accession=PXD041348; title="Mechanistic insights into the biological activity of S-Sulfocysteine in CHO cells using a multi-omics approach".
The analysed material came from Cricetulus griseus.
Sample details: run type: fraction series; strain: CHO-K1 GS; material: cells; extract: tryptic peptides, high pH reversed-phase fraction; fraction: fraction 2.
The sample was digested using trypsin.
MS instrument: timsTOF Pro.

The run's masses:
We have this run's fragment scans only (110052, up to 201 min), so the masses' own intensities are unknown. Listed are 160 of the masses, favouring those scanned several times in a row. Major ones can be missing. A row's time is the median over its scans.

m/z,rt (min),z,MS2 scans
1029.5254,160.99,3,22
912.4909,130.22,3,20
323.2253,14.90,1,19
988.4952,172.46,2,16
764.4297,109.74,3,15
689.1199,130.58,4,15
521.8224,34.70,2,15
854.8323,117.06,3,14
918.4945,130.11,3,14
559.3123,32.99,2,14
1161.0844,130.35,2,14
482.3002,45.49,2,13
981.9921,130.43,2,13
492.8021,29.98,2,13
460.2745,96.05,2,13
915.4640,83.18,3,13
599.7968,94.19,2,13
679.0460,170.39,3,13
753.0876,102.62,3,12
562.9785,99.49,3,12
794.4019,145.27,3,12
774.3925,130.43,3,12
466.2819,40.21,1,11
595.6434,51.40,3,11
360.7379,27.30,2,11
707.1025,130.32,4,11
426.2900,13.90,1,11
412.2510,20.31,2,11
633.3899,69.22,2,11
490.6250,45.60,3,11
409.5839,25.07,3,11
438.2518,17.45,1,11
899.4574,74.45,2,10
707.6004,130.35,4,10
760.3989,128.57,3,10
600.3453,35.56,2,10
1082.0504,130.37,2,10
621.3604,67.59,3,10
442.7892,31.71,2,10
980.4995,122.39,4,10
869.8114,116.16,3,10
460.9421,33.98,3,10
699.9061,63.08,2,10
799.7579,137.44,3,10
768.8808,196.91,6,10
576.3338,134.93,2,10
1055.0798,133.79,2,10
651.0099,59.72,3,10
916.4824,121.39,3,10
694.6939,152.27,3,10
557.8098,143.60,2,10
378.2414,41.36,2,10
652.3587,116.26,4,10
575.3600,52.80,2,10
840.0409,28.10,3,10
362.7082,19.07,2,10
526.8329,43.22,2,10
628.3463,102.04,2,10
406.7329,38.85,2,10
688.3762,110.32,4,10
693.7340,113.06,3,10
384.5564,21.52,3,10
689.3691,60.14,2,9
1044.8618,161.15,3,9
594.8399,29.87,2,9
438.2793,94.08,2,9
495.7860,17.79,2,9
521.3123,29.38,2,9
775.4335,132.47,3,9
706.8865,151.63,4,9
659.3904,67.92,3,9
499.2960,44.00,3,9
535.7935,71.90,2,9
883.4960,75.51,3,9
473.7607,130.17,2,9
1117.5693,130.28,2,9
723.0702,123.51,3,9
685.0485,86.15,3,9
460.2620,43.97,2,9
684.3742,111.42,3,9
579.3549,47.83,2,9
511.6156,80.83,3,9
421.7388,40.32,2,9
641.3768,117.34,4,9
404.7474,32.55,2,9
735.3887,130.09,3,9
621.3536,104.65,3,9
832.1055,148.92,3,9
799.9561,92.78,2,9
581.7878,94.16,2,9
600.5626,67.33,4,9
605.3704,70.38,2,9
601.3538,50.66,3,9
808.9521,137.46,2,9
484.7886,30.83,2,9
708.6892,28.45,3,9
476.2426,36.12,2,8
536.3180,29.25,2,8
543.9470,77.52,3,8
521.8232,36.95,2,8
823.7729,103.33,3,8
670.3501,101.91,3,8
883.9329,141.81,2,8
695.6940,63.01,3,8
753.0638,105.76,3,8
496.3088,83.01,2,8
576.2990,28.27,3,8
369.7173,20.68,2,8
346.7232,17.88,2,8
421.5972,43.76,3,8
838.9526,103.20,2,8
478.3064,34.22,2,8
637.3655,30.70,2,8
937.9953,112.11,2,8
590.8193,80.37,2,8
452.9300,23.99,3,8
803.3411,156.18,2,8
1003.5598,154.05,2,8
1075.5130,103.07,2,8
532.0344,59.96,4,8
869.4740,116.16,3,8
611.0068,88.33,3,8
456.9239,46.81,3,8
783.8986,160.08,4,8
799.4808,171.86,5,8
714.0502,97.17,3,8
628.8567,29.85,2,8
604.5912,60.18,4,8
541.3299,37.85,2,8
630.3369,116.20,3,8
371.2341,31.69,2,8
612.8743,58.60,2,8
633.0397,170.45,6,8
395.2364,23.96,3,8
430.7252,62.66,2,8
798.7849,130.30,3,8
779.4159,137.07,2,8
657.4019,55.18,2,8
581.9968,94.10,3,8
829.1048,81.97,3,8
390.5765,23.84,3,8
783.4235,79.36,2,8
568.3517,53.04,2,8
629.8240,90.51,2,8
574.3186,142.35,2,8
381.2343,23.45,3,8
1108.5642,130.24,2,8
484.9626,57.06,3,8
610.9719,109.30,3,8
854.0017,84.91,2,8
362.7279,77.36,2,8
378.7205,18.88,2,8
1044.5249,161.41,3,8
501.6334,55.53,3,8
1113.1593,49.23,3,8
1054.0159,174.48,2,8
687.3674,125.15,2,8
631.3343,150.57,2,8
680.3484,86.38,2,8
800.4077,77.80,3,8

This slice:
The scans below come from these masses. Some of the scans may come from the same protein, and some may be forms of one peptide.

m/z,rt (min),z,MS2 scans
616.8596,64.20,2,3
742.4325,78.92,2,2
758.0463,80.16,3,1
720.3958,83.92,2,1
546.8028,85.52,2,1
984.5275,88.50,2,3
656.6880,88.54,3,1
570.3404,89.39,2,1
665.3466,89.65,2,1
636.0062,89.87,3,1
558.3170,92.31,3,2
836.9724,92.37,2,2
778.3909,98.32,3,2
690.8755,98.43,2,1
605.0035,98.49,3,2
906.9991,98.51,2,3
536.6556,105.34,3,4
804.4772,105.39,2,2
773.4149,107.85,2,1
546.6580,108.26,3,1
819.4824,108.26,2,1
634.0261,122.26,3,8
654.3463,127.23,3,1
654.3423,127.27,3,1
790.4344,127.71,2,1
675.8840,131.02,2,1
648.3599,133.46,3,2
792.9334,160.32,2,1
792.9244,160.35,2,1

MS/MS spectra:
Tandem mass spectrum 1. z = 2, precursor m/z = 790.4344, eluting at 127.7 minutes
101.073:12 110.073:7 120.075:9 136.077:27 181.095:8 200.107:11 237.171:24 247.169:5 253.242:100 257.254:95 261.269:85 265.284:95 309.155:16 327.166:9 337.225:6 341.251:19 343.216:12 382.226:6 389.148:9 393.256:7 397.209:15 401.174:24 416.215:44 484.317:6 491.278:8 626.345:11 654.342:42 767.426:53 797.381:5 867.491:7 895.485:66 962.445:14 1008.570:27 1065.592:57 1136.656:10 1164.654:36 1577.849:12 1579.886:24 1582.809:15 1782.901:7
Identified fragments:
416.215,y4
491.278,b2
654.342,b3
767.426,b4
895.485,b5
1008.570,b6
1065.592,b7
1164.654,b8
626.345,a3
867.491,a5
309.155,internal PTQ-H2O
327.166,internal PTQ
136.077,immonium Y
Peptide call: (tmtpro)-EGYLQIGVPTQA (0.99)

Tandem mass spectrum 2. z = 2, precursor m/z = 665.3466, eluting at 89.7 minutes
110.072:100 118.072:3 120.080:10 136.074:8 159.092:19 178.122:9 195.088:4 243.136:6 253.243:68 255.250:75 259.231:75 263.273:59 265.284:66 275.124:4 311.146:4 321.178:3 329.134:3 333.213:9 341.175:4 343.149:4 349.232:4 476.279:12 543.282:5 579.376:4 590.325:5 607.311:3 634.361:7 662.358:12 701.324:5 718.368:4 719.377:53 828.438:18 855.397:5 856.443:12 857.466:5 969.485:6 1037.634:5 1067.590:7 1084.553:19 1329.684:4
Identified fragments:
476.279,b2
662.358,b3
719.377,b4
856.443,b5
1084.553,b7
634.361,a3
828.438,a5
1329.684,prec
110.072,immonium H
159.092,immonium W
Peptide call: (tmtpro)-GNWGHLDQV (0.95)

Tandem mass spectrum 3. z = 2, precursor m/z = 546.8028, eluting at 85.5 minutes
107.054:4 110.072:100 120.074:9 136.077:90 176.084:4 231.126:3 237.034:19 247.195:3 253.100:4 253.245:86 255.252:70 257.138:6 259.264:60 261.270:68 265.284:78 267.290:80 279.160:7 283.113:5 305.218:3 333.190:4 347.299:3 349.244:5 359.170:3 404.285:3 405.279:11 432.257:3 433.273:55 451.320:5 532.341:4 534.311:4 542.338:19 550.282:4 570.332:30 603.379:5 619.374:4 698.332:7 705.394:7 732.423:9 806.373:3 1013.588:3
Identified fragments: none
Peptide call: not identified

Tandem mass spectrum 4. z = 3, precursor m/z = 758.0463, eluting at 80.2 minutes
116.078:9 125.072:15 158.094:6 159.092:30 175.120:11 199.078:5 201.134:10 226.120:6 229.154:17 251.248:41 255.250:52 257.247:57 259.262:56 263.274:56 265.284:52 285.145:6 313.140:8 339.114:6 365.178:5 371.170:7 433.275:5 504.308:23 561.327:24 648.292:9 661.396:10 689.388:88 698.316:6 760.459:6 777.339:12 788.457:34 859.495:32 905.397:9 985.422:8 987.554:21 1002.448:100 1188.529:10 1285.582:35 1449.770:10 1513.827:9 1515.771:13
Identified fragments:
175.120,y1
648.292,y5
777.339,y6
905.397,y7
1002.448,y8
1188.529,y9
1285.582,y10
433.275,b2
504.308,b3
561.327,b4
689.388,b5
788.457,b6
859.495,b7
987.554,b8
158.094,y1-NH3
985.422,y8-NH3
698.316,y11-H2O++
661.396,a5
760.459,a6
226.120,internal QP
159.092,immonium W
Peptide call: (tmtpro)-AGAGQVAQPWPQESEEQR (0.99)

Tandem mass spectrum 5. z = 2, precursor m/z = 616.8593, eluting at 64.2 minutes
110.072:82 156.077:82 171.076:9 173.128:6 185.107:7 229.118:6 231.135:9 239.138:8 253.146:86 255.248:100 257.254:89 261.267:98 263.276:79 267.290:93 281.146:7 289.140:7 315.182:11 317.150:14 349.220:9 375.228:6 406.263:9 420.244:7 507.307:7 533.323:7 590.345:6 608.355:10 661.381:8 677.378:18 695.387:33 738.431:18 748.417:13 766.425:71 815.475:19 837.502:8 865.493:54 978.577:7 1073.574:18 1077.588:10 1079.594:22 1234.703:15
Identified fragments:
156.077,y1
406.263,b1
507.307,b2
608.355,b3
695.387,b4
766.425,b5
865.493,b6
978.577,b7
590.345,b3-H2O
677.378,b4-H2O
748.417,b5-H2O
738.431,a5
837.502,a6
110.072,immonium H
Peptide call: (tmtpro)-TTTSAVIVH (0.99)

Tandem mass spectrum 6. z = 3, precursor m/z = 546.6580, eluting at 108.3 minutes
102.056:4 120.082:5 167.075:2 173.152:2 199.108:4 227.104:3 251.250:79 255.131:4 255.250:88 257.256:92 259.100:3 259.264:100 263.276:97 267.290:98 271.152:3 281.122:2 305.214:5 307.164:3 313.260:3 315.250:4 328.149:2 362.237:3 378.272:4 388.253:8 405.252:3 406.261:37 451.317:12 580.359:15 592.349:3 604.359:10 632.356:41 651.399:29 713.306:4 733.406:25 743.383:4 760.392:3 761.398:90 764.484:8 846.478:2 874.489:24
Identified fragments:
451.317,y1
580.359,y2
651.399,y3
764.484,y4
406.261,b1
632.356,b3
761.398,b4
874.489,b5
743.383,b4-H2O
378.272,a1
604.359,a3
733.406,a4
102.056,immonium E
305.214,tag ion
Peptide call: (tmtpro)-TPEEILAEK(tmtpro) (0.99)

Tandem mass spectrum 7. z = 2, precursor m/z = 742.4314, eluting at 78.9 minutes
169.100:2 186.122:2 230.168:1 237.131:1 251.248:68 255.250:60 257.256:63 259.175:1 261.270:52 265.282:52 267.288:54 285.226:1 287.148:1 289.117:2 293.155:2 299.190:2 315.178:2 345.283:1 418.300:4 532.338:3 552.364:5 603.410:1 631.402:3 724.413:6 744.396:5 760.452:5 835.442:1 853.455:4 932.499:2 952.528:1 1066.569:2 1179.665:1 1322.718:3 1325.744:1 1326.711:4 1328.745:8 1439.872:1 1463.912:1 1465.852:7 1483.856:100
Identified fragments:
552.364,y2
724.413,y4
853.455,y5
952.528,y6
1066.569,y7
418.300,b1
532.338,b2
631.402,b3
760.452,b4
932.499,b6
835.442,y5-H2O
603.410,a3
1483.856,prec
Peptide call: (tmtpro)-LNVQ(deam)GDTK(tmtpro) (0.80)

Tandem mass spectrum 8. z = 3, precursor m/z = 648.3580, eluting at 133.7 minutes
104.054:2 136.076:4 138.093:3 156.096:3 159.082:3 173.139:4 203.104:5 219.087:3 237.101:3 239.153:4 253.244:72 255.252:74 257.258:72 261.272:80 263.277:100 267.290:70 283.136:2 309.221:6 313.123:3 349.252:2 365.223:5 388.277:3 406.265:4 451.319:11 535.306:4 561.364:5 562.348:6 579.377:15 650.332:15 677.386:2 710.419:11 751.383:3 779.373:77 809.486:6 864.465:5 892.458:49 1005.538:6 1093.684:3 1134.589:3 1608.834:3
Identified fragments:
451.319,y1
579.377,y2
710.419,y3
809.486,y4
406.265,b1
535.306,b2
650.332,b3
779.373,b4
892.458,b5
1005.538,b6
1134.589,b7
561.364,y2-H2O
562.348,y2-NH3
751.383,a4
864.465,a5
104.054,immonium M
Peptide call: (tmtpro)-TEDELLEVMQK(tmtpro) (0.99)

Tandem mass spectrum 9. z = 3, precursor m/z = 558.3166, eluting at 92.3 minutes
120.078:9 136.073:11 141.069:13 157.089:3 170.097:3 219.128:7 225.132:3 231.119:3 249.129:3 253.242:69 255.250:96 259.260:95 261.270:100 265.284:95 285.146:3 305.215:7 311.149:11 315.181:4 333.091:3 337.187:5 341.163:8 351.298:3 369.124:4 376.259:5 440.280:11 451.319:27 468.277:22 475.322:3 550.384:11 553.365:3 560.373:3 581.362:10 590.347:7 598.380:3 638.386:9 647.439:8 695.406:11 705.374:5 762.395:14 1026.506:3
Identified fragments:
451.319,y1
550.384,y2
647.439,y3
468.277,b1
581.362,b2
638.386,b3
695.406,b4
1026.506,b7
440.280,a1
553.365,a2
136.073,immonium Y
305.215,tag ion
Peptide call: (tmtpro)-YLGGTDDPVK(tmtpro) (0.99)

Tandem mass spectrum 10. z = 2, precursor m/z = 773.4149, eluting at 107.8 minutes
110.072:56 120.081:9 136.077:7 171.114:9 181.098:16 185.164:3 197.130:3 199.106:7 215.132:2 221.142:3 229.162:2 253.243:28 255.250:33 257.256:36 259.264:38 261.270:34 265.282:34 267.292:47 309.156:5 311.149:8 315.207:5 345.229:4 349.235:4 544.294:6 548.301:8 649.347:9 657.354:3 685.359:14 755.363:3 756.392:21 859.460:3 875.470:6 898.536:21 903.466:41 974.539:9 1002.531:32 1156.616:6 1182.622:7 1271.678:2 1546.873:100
Identified fragments:
544.294,y5
548.301,b2
685.359,b3
756.392,b4
903.466,b5
1002.531,b6
1182.622,b8-H2O
657.354,a3
875.470,a5
974.539,a6
110.072,immonium H
120.081,immonium F
Peptide call: (tmtpro)-ENHAFVPTVLD (0.99)

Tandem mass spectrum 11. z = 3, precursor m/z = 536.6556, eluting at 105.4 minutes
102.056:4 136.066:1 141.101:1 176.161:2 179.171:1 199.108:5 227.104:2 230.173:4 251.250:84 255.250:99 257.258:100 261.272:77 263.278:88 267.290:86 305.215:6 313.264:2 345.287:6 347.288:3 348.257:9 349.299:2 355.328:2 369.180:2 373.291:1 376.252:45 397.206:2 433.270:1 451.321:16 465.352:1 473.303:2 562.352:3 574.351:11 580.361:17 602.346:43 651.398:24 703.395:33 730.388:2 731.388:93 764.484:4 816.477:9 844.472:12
Identified fragments:
451.321,y1
580.361,y2
651.398,y3
764.484,y4
376.252,b1
473.303,b2
602.346,b3
731.388,b4
844.472,b5
562.352,y2-H2O
348.257,a1
574.351,a3
703.395,a4
816.477,a5
102.056,immonium E
305.215,tag ion
Peptide call: (tmtpro)-APEEILAEK(tmtpro) (0.99)

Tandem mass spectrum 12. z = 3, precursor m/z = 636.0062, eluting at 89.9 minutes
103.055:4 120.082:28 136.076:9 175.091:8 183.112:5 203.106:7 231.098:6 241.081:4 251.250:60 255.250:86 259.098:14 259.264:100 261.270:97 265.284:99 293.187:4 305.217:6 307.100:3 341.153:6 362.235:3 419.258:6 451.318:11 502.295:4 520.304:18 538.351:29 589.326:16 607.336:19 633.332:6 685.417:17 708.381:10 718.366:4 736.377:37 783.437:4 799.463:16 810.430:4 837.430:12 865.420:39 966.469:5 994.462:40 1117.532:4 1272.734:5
Identified fragments:
451.318,y1
538.351,y2
685.417,y3
799.463,y4
362.235,b1
419.258,b2
520.304,b3
607.336,b4
736.377,b5
865.420,b6
994.462,b7
502.295,b3-H2O
589.326,b4-H2O
718.366,b5-H2O
708.381,a5
837.430,a6
966.469,a7
120.082,immonium F
Peptide call: (tmtpro)-GGTSEEEINFSK(tmtpro) (0.99)

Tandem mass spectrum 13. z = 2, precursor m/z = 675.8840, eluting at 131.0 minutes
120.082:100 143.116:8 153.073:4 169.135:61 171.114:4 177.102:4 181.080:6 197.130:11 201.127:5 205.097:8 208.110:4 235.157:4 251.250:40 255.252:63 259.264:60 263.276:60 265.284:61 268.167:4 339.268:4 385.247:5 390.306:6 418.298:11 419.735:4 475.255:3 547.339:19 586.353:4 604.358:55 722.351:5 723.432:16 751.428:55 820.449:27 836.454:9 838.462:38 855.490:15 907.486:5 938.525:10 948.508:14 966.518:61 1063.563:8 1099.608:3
Identified fragments:
385.247,y4
418.298,b1
547.339,b2
604.358,b3
751.428,b4
838.462,b5
966.518,b6
1063.563,b7
171.114,y2-H2O
586.353,b3-H2O
820.449,b5-H2O
948.508,b6-H2O
390.306,a1
723.432,a4
938.525,a6
177.102,internal GF-CO
205.097,internal GF
268.167,internal PVA
120.082,immonium F
Peptide call: (tmtpro)-LEGFSQPVAV (0.99)

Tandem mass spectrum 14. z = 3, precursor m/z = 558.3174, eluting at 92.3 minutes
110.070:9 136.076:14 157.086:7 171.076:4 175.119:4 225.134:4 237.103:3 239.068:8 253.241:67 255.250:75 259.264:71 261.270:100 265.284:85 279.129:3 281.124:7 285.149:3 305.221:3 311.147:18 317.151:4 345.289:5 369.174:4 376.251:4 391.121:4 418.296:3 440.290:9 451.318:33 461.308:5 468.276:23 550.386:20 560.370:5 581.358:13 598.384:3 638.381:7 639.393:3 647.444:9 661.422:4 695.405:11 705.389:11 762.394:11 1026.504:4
Same precursor as scan 9 and at about the same time. Shared peaks include scan 9's b1, b2, b3, b4, b7, y1, y2 and y3.
Identified fragments:
451.318,y1
550.386,y2
647.444,y3
468.276,b1
581.358,b2
638.381,b3
695.405,b4
1026.504,b7
136.076,immonium Y
Peptide call: (tmtpro)-YLGGTDDPVK(tmtpro) (0.99)

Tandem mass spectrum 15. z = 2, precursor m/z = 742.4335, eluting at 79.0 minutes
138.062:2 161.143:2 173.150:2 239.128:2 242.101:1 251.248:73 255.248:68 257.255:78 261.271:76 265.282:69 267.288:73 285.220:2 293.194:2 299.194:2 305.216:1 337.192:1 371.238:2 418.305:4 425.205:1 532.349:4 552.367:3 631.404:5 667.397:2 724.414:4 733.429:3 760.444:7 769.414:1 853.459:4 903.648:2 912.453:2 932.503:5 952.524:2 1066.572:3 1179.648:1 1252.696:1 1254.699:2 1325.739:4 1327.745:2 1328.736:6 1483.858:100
Identified fragments:
552.367,y2
667.397,y3
724.414,y4
853.459,y5
952.524,y6
1066.572,y7
418.305,b1
532.349,b2
631.404,b3
760.444,b4
932.503,b6
733.429,prec-H2O++
1483.858,prec
305.216,tag ion
Peptide call: (tmtpro)-LNVQ(deam)GDTK(tmtpro) (0.90)

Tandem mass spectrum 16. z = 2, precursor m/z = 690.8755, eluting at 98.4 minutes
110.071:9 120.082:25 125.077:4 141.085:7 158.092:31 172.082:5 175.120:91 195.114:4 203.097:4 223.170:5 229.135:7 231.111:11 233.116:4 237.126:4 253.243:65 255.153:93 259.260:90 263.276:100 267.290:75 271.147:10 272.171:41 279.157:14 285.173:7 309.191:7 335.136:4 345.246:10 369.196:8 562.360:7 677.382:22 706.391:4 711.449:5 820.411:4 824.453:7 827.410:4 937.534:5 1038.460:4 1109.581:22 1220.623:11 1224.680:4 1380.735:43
Identified fragments:
175.120,y1
272.171,y2
279.157,y5++
562.360,b3
677.382,b4
824.453,b5
937.534,b6
1109.581,b8
158.092,y1-NH3
120.082,immonium F
Peptide call: (tmtpro)-GTVDFLGDPR (0.99)

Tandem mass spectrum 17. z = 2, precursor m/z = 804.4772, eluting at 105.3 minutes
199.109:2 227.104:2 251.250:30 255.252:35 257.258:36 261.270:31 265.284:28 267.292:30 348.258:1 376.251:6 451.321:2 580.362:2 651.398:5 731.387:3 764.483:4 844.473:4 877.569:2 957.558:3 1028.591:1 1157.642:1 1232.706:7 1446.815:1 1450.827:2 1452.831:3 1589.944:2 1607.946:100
The same neutral mass as scan 11, at another charge and at about the same time. Recurring here: that scan's b1, b4, b5, y1, y2, y3 and y4.
Identified fragments:
451.321,y1
580.362,y2
651.398,y3
764.483,y4
877.569,y5
1232.706,y8
376.251,b1
731.387,b4
844.473,b5
957.558,b6
1028.591,b7
1157.642,b8
348.258,a1
1607.946,prec
Peptide call: (tmtpro)-APEEILAEK(tmtpro) (0.90)

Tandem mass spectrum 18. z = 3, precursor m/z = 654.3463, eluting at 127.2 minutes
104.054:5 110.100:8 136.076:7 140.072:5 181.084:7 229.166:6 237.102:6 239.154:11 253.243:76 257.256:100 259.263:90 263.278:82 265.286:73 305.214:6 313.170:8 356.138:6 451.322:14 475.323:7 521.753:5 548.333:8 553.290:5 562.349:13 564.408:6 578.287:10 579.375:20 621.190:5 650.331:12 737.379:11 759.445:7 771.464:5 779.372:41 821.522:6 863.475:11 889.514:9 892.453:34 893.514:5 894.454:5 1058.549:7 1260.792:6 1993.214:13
Identified fragments:
451.322,y1
579.375,y2
650.331,b3
779.372,b4
892.453,b5
562.349,y2-NH3
104.054,immonium M
305.214,tag ion
Peptide call: (tmtpro)-TEDELMEVMQK(tmtpro) (0.99)

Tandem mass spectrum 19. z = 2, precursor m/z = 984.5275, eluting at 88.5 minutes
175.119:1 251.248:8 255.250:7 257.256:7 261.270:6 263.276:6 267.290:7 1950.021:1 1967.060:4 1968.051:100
Identified fragments:
175.119,y1
1968.051,prec
Peptide call: (tmtpro)-EGYLQIGATTQQAQR (0.60)

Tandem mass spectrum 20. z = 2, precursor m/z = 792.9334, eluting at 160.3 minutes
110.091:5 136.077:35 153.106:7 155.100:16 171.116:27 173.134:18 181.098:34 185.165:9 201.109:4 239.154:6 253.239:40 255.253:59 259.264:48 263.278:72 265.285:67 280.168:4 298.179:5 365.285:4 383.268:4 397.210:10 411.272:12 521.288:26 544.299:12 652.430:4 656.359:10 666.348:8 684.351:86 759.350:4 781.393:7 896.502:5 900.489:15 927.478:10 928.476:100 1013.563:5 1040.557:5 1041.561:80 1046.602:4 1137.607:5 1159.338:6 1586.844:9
Identified fragments:
544.299,y5
521.288,b2
684.351,b3
781.393,b4
928.476,b5
1041.561,b6
666.348,b3-H2O
656.359,a3
1013.563,a6
280.168,internal PTV-H2O
298.179,internal PTV
136.077,immonium Y
Peptide call: (tmtpro)-ESYPFLPTVID (0.90)

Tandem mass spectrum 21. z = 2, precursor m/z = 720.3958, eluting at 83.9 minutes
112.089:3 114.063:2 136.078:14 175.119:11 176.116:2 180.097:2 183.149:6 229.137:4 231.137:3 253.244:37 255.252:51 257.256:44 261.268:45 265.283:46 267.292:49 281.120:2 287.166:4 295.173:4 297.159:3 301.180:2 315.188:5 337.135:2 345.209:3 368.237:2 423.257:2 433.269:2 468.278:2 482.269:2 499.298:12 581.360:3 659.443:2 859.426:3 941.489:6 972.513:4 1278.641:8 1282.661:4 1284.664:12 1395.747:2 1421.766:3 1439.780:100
Identified fragments:
175.119,y1
499.298,y4
859.426,y8
972.513,y9
468.278,b1
581.360,b2
941.489,b6
482.269,y4-NH3
1439.780,prec
136.078,immonium Y
Peptide call: (tmtpro)-YLSGTDNPIR (0.90)

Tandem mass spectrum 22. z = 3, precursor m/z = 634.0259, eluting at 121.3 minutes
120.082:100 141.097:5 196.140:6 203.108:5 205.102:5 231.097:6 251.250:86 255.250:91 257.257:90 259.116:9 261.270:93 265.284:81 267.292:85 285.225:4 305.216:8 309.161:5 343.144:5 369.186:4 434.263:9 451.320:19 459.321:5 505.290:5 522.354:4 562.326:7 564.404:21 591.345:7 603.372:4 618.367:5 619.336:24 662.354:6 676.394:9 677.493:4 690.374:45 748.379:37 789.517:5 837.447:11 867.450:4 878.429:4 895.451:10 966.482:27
Identified fragments:
451.320,y1
564.404,y2
677.493,y3
434.263,b1
505.290,b2
619.336,b3
690.374,b4
837.447,b5
966.482,b6
591.345,a3
120.082,immonium F
305.216,tag ion
Peptide call: (tmtpro)-EANAFEEQLLK(tmtpro) (0.99)

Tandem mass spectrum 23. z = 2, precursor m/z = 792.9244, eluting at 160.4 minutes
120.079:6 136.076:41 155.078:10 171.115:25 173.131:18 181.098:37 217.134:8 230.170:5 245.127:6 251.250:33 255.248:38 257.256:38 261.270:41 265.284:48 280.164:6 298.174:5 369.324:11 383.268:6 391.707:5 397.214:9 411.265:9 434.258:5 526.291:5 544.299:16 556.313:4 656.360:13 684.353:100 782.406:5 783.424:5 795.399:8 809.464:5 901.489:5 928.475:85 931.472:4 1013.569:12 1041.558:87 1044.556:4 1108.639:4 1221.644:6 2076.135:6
The same precursor as scan 20 and at about the same time. Recurring here: scan 20's b3, b5, b6 and y5.
Identified fragments:
544.299,y5
434.258,b1
684.353,b3
928.475,b5
1041.558,b6
526.291,y5-H2O
1221.644,b8-H2O
656.360,a3
1013.569,a6
217.134,internal PF-CO
245.127,internal PF
280.164,internal PTV-H2O
298.174,internal PTV
556.313,internal PFLPT
120.079,immonium F
136.076,immonium Y
Peptide call: (tmtpro)-ESYPFLPTVID (0.55)

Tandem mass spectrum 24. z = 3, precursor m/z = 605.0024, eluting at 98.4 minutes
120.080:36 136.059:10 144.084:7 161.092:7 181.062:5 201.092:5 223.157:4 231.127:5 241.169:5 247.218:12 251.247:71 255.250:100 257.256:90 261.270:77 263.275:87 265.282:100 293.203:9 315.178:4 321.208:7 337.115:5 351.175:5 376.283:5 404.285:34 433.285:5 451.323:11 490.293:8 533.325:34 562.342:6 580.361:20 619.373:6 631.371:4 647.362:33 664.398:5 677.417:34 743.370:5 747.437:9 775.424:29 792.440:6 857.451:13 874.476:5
Identified fragments:
451.323,y1
580.361,y2
677.417,y3
792.440,y4
404.285,b1
533.325,b2
647.362,b3
775.424,b4
562.342,y2-H2O
376.283,a1
619.373,a3
120.080,immonium F
Peptide call: (tmtpro)-VENQVFDPEK(tmtpro) (0.99)

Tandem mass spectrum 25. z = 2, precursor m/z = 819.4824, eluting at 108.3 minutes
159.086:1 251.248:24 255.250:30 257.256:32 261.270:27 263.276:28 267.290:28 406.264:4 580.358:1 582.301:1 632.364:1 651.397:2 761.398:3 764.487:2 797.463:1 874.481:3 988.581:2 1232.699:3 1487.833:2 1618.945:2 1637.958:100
The same neutral mass as scan 6, at another charge and at about the same time. Recurring here: scan 6's b1, b3, b4, b5, y2, y3 and y4.
Identified fragments:
580.358,y2
651.397,y3
764.487,y4
1232.699,y8
406.264,b1
632.364,b3
761.398,b4
874.481,b5
988.581,y6-H2O
1637.958,prec
Peptide call: (tmtpro)-TPEEILAEK(tmtpro) (0.90)

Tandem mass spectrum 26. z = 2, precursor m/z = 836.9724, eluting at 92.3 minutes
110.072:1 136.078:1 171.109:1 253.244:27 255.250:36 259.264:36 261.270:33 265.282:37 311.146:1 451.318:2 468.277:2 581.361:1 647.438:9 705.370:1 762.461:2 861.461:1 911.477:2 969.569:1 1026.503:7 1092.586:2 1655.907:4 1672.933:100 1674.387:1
The same neutral mass as scan 14, at another charge and at about the same time. Recurring here: that scan's b1, b2, b7, y1 and y3.
Identified fragments:
451.318,y1
647.438,y3
762.461,y4
1092.586,y8
468.277,b1
581.361,b2
911.477,b6
1026.503,b7
1672.933,prec
136.078,immonium Y
Peptide call: (tmtpro)-YLGGTDDPVK(tmtpro) (0.90)

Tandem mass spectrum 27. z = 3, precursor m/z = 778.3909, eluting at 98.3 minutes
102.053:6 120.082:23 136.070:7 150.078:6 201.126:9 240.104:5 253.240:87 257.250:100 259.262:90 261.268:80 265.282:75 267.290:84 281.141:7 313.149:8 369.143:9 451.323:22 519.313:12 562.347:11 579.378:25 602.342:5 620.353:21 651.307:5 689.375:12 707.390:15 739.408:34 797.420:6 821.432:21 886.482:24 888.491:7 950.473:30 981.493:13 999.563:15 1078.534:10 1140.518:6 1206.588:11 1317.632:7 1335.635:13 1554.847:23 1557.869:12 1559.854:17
Identified fragments:
451.323,y1
797.420,y4
981.493,y6
562.347,b3
1140.518,b8
Peptide call: (tmtpro)-SLGSEC(cam)SDVIPSAC(cam)DK(tmtpro) (0.90)

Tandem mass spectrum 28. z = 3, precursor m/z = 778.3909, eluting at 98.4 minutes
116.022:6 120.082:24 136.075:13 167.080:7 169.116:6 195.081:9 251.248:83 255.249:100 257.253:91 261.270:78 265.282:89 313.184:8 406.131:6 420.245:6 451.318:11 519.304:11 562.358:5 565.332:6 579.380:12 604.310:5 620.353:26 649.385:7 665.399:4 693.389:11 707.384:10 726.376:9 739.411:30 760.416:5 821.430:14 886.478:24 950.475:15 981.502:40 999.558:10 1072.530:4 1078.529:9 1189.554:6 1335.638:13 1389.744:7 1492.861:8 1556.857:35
Same precursor as scan 27 and at about the same time. The peaks in common include scan 27's b3, y1 and y6.
Identified fragments:
451.318,y1
726.376,y3
981.502,y6
562.358,b3
649.385,b4
760.416,b5-H2O
Peptide call: (tmtpro)-SLGSEC(cam)SDVIPSAC(cam)DK(tmtpro) (0.90)

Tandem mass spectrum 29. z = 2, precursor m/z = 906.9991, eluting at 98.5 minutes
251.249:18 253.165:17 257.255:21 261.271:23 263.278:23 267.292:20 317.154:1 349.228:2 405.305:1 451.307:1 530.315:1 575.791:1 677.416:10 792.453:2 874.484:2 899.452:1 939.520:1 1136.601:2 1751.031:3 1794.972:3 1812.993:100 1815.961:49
Identified fragments:
677.416,y3
792.453,y4
939.520,y5
874.484,b5
1136.601,b7
Peptide call: (tmtpro)-VENQVFDPEK(tmtpro) (0.90)

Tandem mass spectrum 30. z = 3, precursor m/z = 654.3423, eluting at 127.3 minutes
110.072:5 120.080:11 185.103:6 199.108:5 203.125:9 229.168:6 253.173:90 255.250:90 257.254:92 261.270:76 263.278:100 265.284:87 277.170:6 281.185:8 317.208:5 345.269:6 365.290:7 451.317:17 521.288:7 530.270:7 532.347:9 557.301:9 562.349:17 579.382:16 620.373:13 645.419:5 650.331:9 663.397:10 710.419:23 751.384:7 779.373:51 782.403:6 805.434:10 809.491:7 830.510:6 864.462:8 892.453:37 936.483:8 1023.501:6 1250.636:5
Same precursor as scan 18 and at about the same time. Recurring here: scan 18's b3, b4, b5, y1 and y2.
Identified fragments:
451.317,y1
579.382,y2
710.419,y3
809.491,y4
650.331,b3
779.373,b4
892.453,b5
1023.501,b6
562.349,y2-NH3
751.384,a4
864.462,a5
Peptide call: (tmtpro)-TEDELMEVMQK(tmtpro) (0.99)

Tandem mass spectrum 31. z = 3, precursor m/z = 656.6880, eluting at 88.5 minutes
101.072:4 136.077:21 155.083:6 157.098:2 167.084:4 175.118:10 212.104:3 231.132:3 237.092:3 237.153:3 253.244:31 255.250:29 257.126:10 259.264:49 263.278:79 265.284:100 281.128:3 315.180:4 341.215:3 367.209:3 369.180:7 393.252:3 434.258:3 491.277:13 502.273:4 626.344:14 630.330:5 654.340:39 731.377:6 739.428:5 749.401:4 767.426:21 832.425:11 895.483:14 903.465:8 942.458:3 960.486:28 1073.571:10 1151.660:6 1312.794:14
Identified fragments:
175.118,y1
502.273,y4
630.330,y5
731.377,y6
832.425,y7
903.465,y8
960.486,y9
1073.571,y10
434.258,b1
491.277,b2
654.340,b3
767.426,b4
895.483,b5
626.344,a3
739.428,a4
101.072,immonium Q
136.077,immonium Y
Peptide call: (tmtpro)-EGYLQIGATTQQAQR (0.99)

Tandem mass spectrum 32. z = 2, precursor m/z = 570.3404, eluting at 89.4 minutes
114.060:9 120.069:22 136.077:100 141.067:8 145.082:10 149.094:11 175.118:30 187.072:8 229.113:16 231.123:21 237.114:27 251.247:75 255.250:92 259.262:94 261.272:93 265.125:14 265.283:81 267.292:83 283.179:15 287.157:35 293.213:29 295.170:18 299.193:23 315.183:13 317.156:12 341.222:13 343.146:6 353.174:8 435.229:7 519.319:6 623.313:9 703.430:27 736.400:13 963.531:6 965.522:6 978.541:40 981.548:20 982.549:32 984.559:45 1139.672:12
Identified fragments:
175.118,y1
623.313,y5
736.400,y6
703.430,b4
1139.672,prec
136.077,immonium Y
Peptide call: (tmtpro)-VLGEYVR (0.98)

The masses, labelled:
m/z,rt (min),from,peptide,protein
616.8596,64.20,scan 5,(tmtpro)-TTTSAVIVH,Liver carboxylesterase 1-like protein (A0A061IFE2)
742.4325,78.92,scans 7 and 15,(tmtpro)-LNVQ(deam)GDTK(tmtpro),Liver carboxylesterase 1-like protein (A0A061IFE2)
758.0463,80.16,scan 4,(tmtpro)-AGAGQVAQPWPQESEEQR,DDRGK domain-containing protein 1 (G3H437)
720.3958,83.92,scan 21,(tmtpro)-YLSGTDNPIR,Liver carboxylesterase 1-like protein (A0A061IFE2)
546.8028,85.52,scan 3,unknown,-
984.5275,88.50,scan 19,(tmtpro)-EGYLQIGATTQQAQR (uncertain),"Liver carboxylesterase 1-like protein (A0A061IFE2), if the peptide is right"
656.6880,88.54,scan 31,(tmtpro)-EGYLQIGATTQQAQR,Liver carboxylesterase 1-like protein (A0A061IFE2)
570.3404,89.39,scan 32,(tmtpro)-VLGEYVR,a variant or close relative of Liver carboxylesterase 1-like protein (A0A061IFE2)
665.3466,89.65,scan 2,(tmtpro)-GNWGHLDQV,Liver carboxylesterase 1-like protein (A0A061IFE2)
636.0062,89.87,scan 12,(tmtpro)-GGTSEEEINFSK(tmtpro),a variant or close relative of Liver carboxylesterase 1-like protein (A0A061IFE2)
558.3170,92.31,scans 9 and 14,(tmtpro)-YLGGTDDPVK(tmtpro),a variant or close relative of Liver carboxylesterase 1-like protein (A0A061IFE2)
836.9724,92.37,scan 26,(tmtpro)-YLGGTDDPVK(tmtpro),a variant or close relative of Liver carboxylesterase 1-like protein (A0A061IFE2)
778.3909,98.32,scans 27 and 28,(tmtpro)-SLGSEC(cam)SDVIPSAC(cam)DK(tmtpro),Nephrocystin-1 (G3H022)
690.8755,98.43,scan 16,(tmtpro)-GTVDFLGDPR,a variant or close relative of Liver carboxylesterase 1-like protein (A0A061IFE2)
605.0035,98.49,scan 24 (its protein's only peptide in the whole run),(tmtpro)-VENQVFDPEK(tmtpro),Translocating chain-associated membrane protein (G3I1G4) (rests on one peptide)
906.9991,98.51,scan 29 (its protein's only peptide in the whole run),(tmtpro)-VENQVFDPEK(tmtpro),Translocating chain-associated membrane protein (G3I1G4) (rests on one peptide)
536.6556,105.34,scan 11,(tmtpro)-APEEILAEK(tmtpro),Liver carboxylesterase 1-like protein (A0A061IFE2)
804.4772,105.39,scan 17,(tmtpro)-APEEILAEK(tmtpro),Liver carboxylesterase 1-like protein (A0A061IFE2)
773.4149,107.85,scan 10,(tmtpro)-ENHAFVPTVLD,Liver carboxylesterase 1-like protein (A0A061IFE2)
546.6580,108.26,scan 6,(tmtpro)-TPEEILAEK(tmtpro),Liver carboxylesterase 1-like protein (A0A061IFE2)
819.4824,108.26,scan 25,(tmtpro)-TPEEILAEK(tmtpro),Liver carboxylesterase 1-like protein (A0A061IFE2)
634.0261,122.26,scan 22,(tmtpro)-EANAFEEQLLK(tmtpro),Nephrocystin-1 (G3H022)
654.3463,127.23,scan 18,(tmtpro)-TEDELMEVMQK(tmtpro),a variant or close relative of Liver carboxylesterase 1-like protein (A0A061IFE2)
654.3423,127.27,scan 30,(tmtpro)-TEDELMEVMQK(tmtpro),a variant or close relative of Liver carboxylesterase 1-like protein (A0A061IFE2)
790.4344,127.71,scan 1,(tmtpro)-EGYLQIGVPTQA,Liver carboxylesterase 1-like protein (A0A061IFE2)
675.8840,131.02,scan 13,(tmtpro)-LEGFSQPVAV,a variant or close relative of Liver carboxylesterase 1-like protein (A0A061IFE2)
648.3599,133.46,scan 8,(tmtpro)-TEDELLEVMQK(tmtpro),Liver carboxylesterase 1-like protein (A0A061IFE2)
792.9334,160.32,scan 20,(tmtpro)-ESYPFLPTVID,Liver carboxylesterase 1-like protein (A0A061IFE2)
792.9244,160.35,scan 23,(tmtpro)-ESYPFLPTVID (uncertain),"Liver carboxylesterase 1-like protein (A0A061IFE2), if the peptide is right"

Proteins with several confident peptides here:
- Scans 1, 2, 5, 6, 8, 9, 10, 11, 12, 13, 14, 15, 16, 17, 18, 20, 21, 25, 26, 30, 31 and 32: 17 peptides of Liver carboxylesterase 1-like protein (H671_3g9583, A0A061IFE2) or of its close relatives. Scans 7, 19 and 23 may belong here too.
- Scans 22, 27 and 28: 2 peptides of Nephrocystin-1 (I79_003470, G3H022). These scans cover residues 188-203 and 281-291 of its 1203 residues.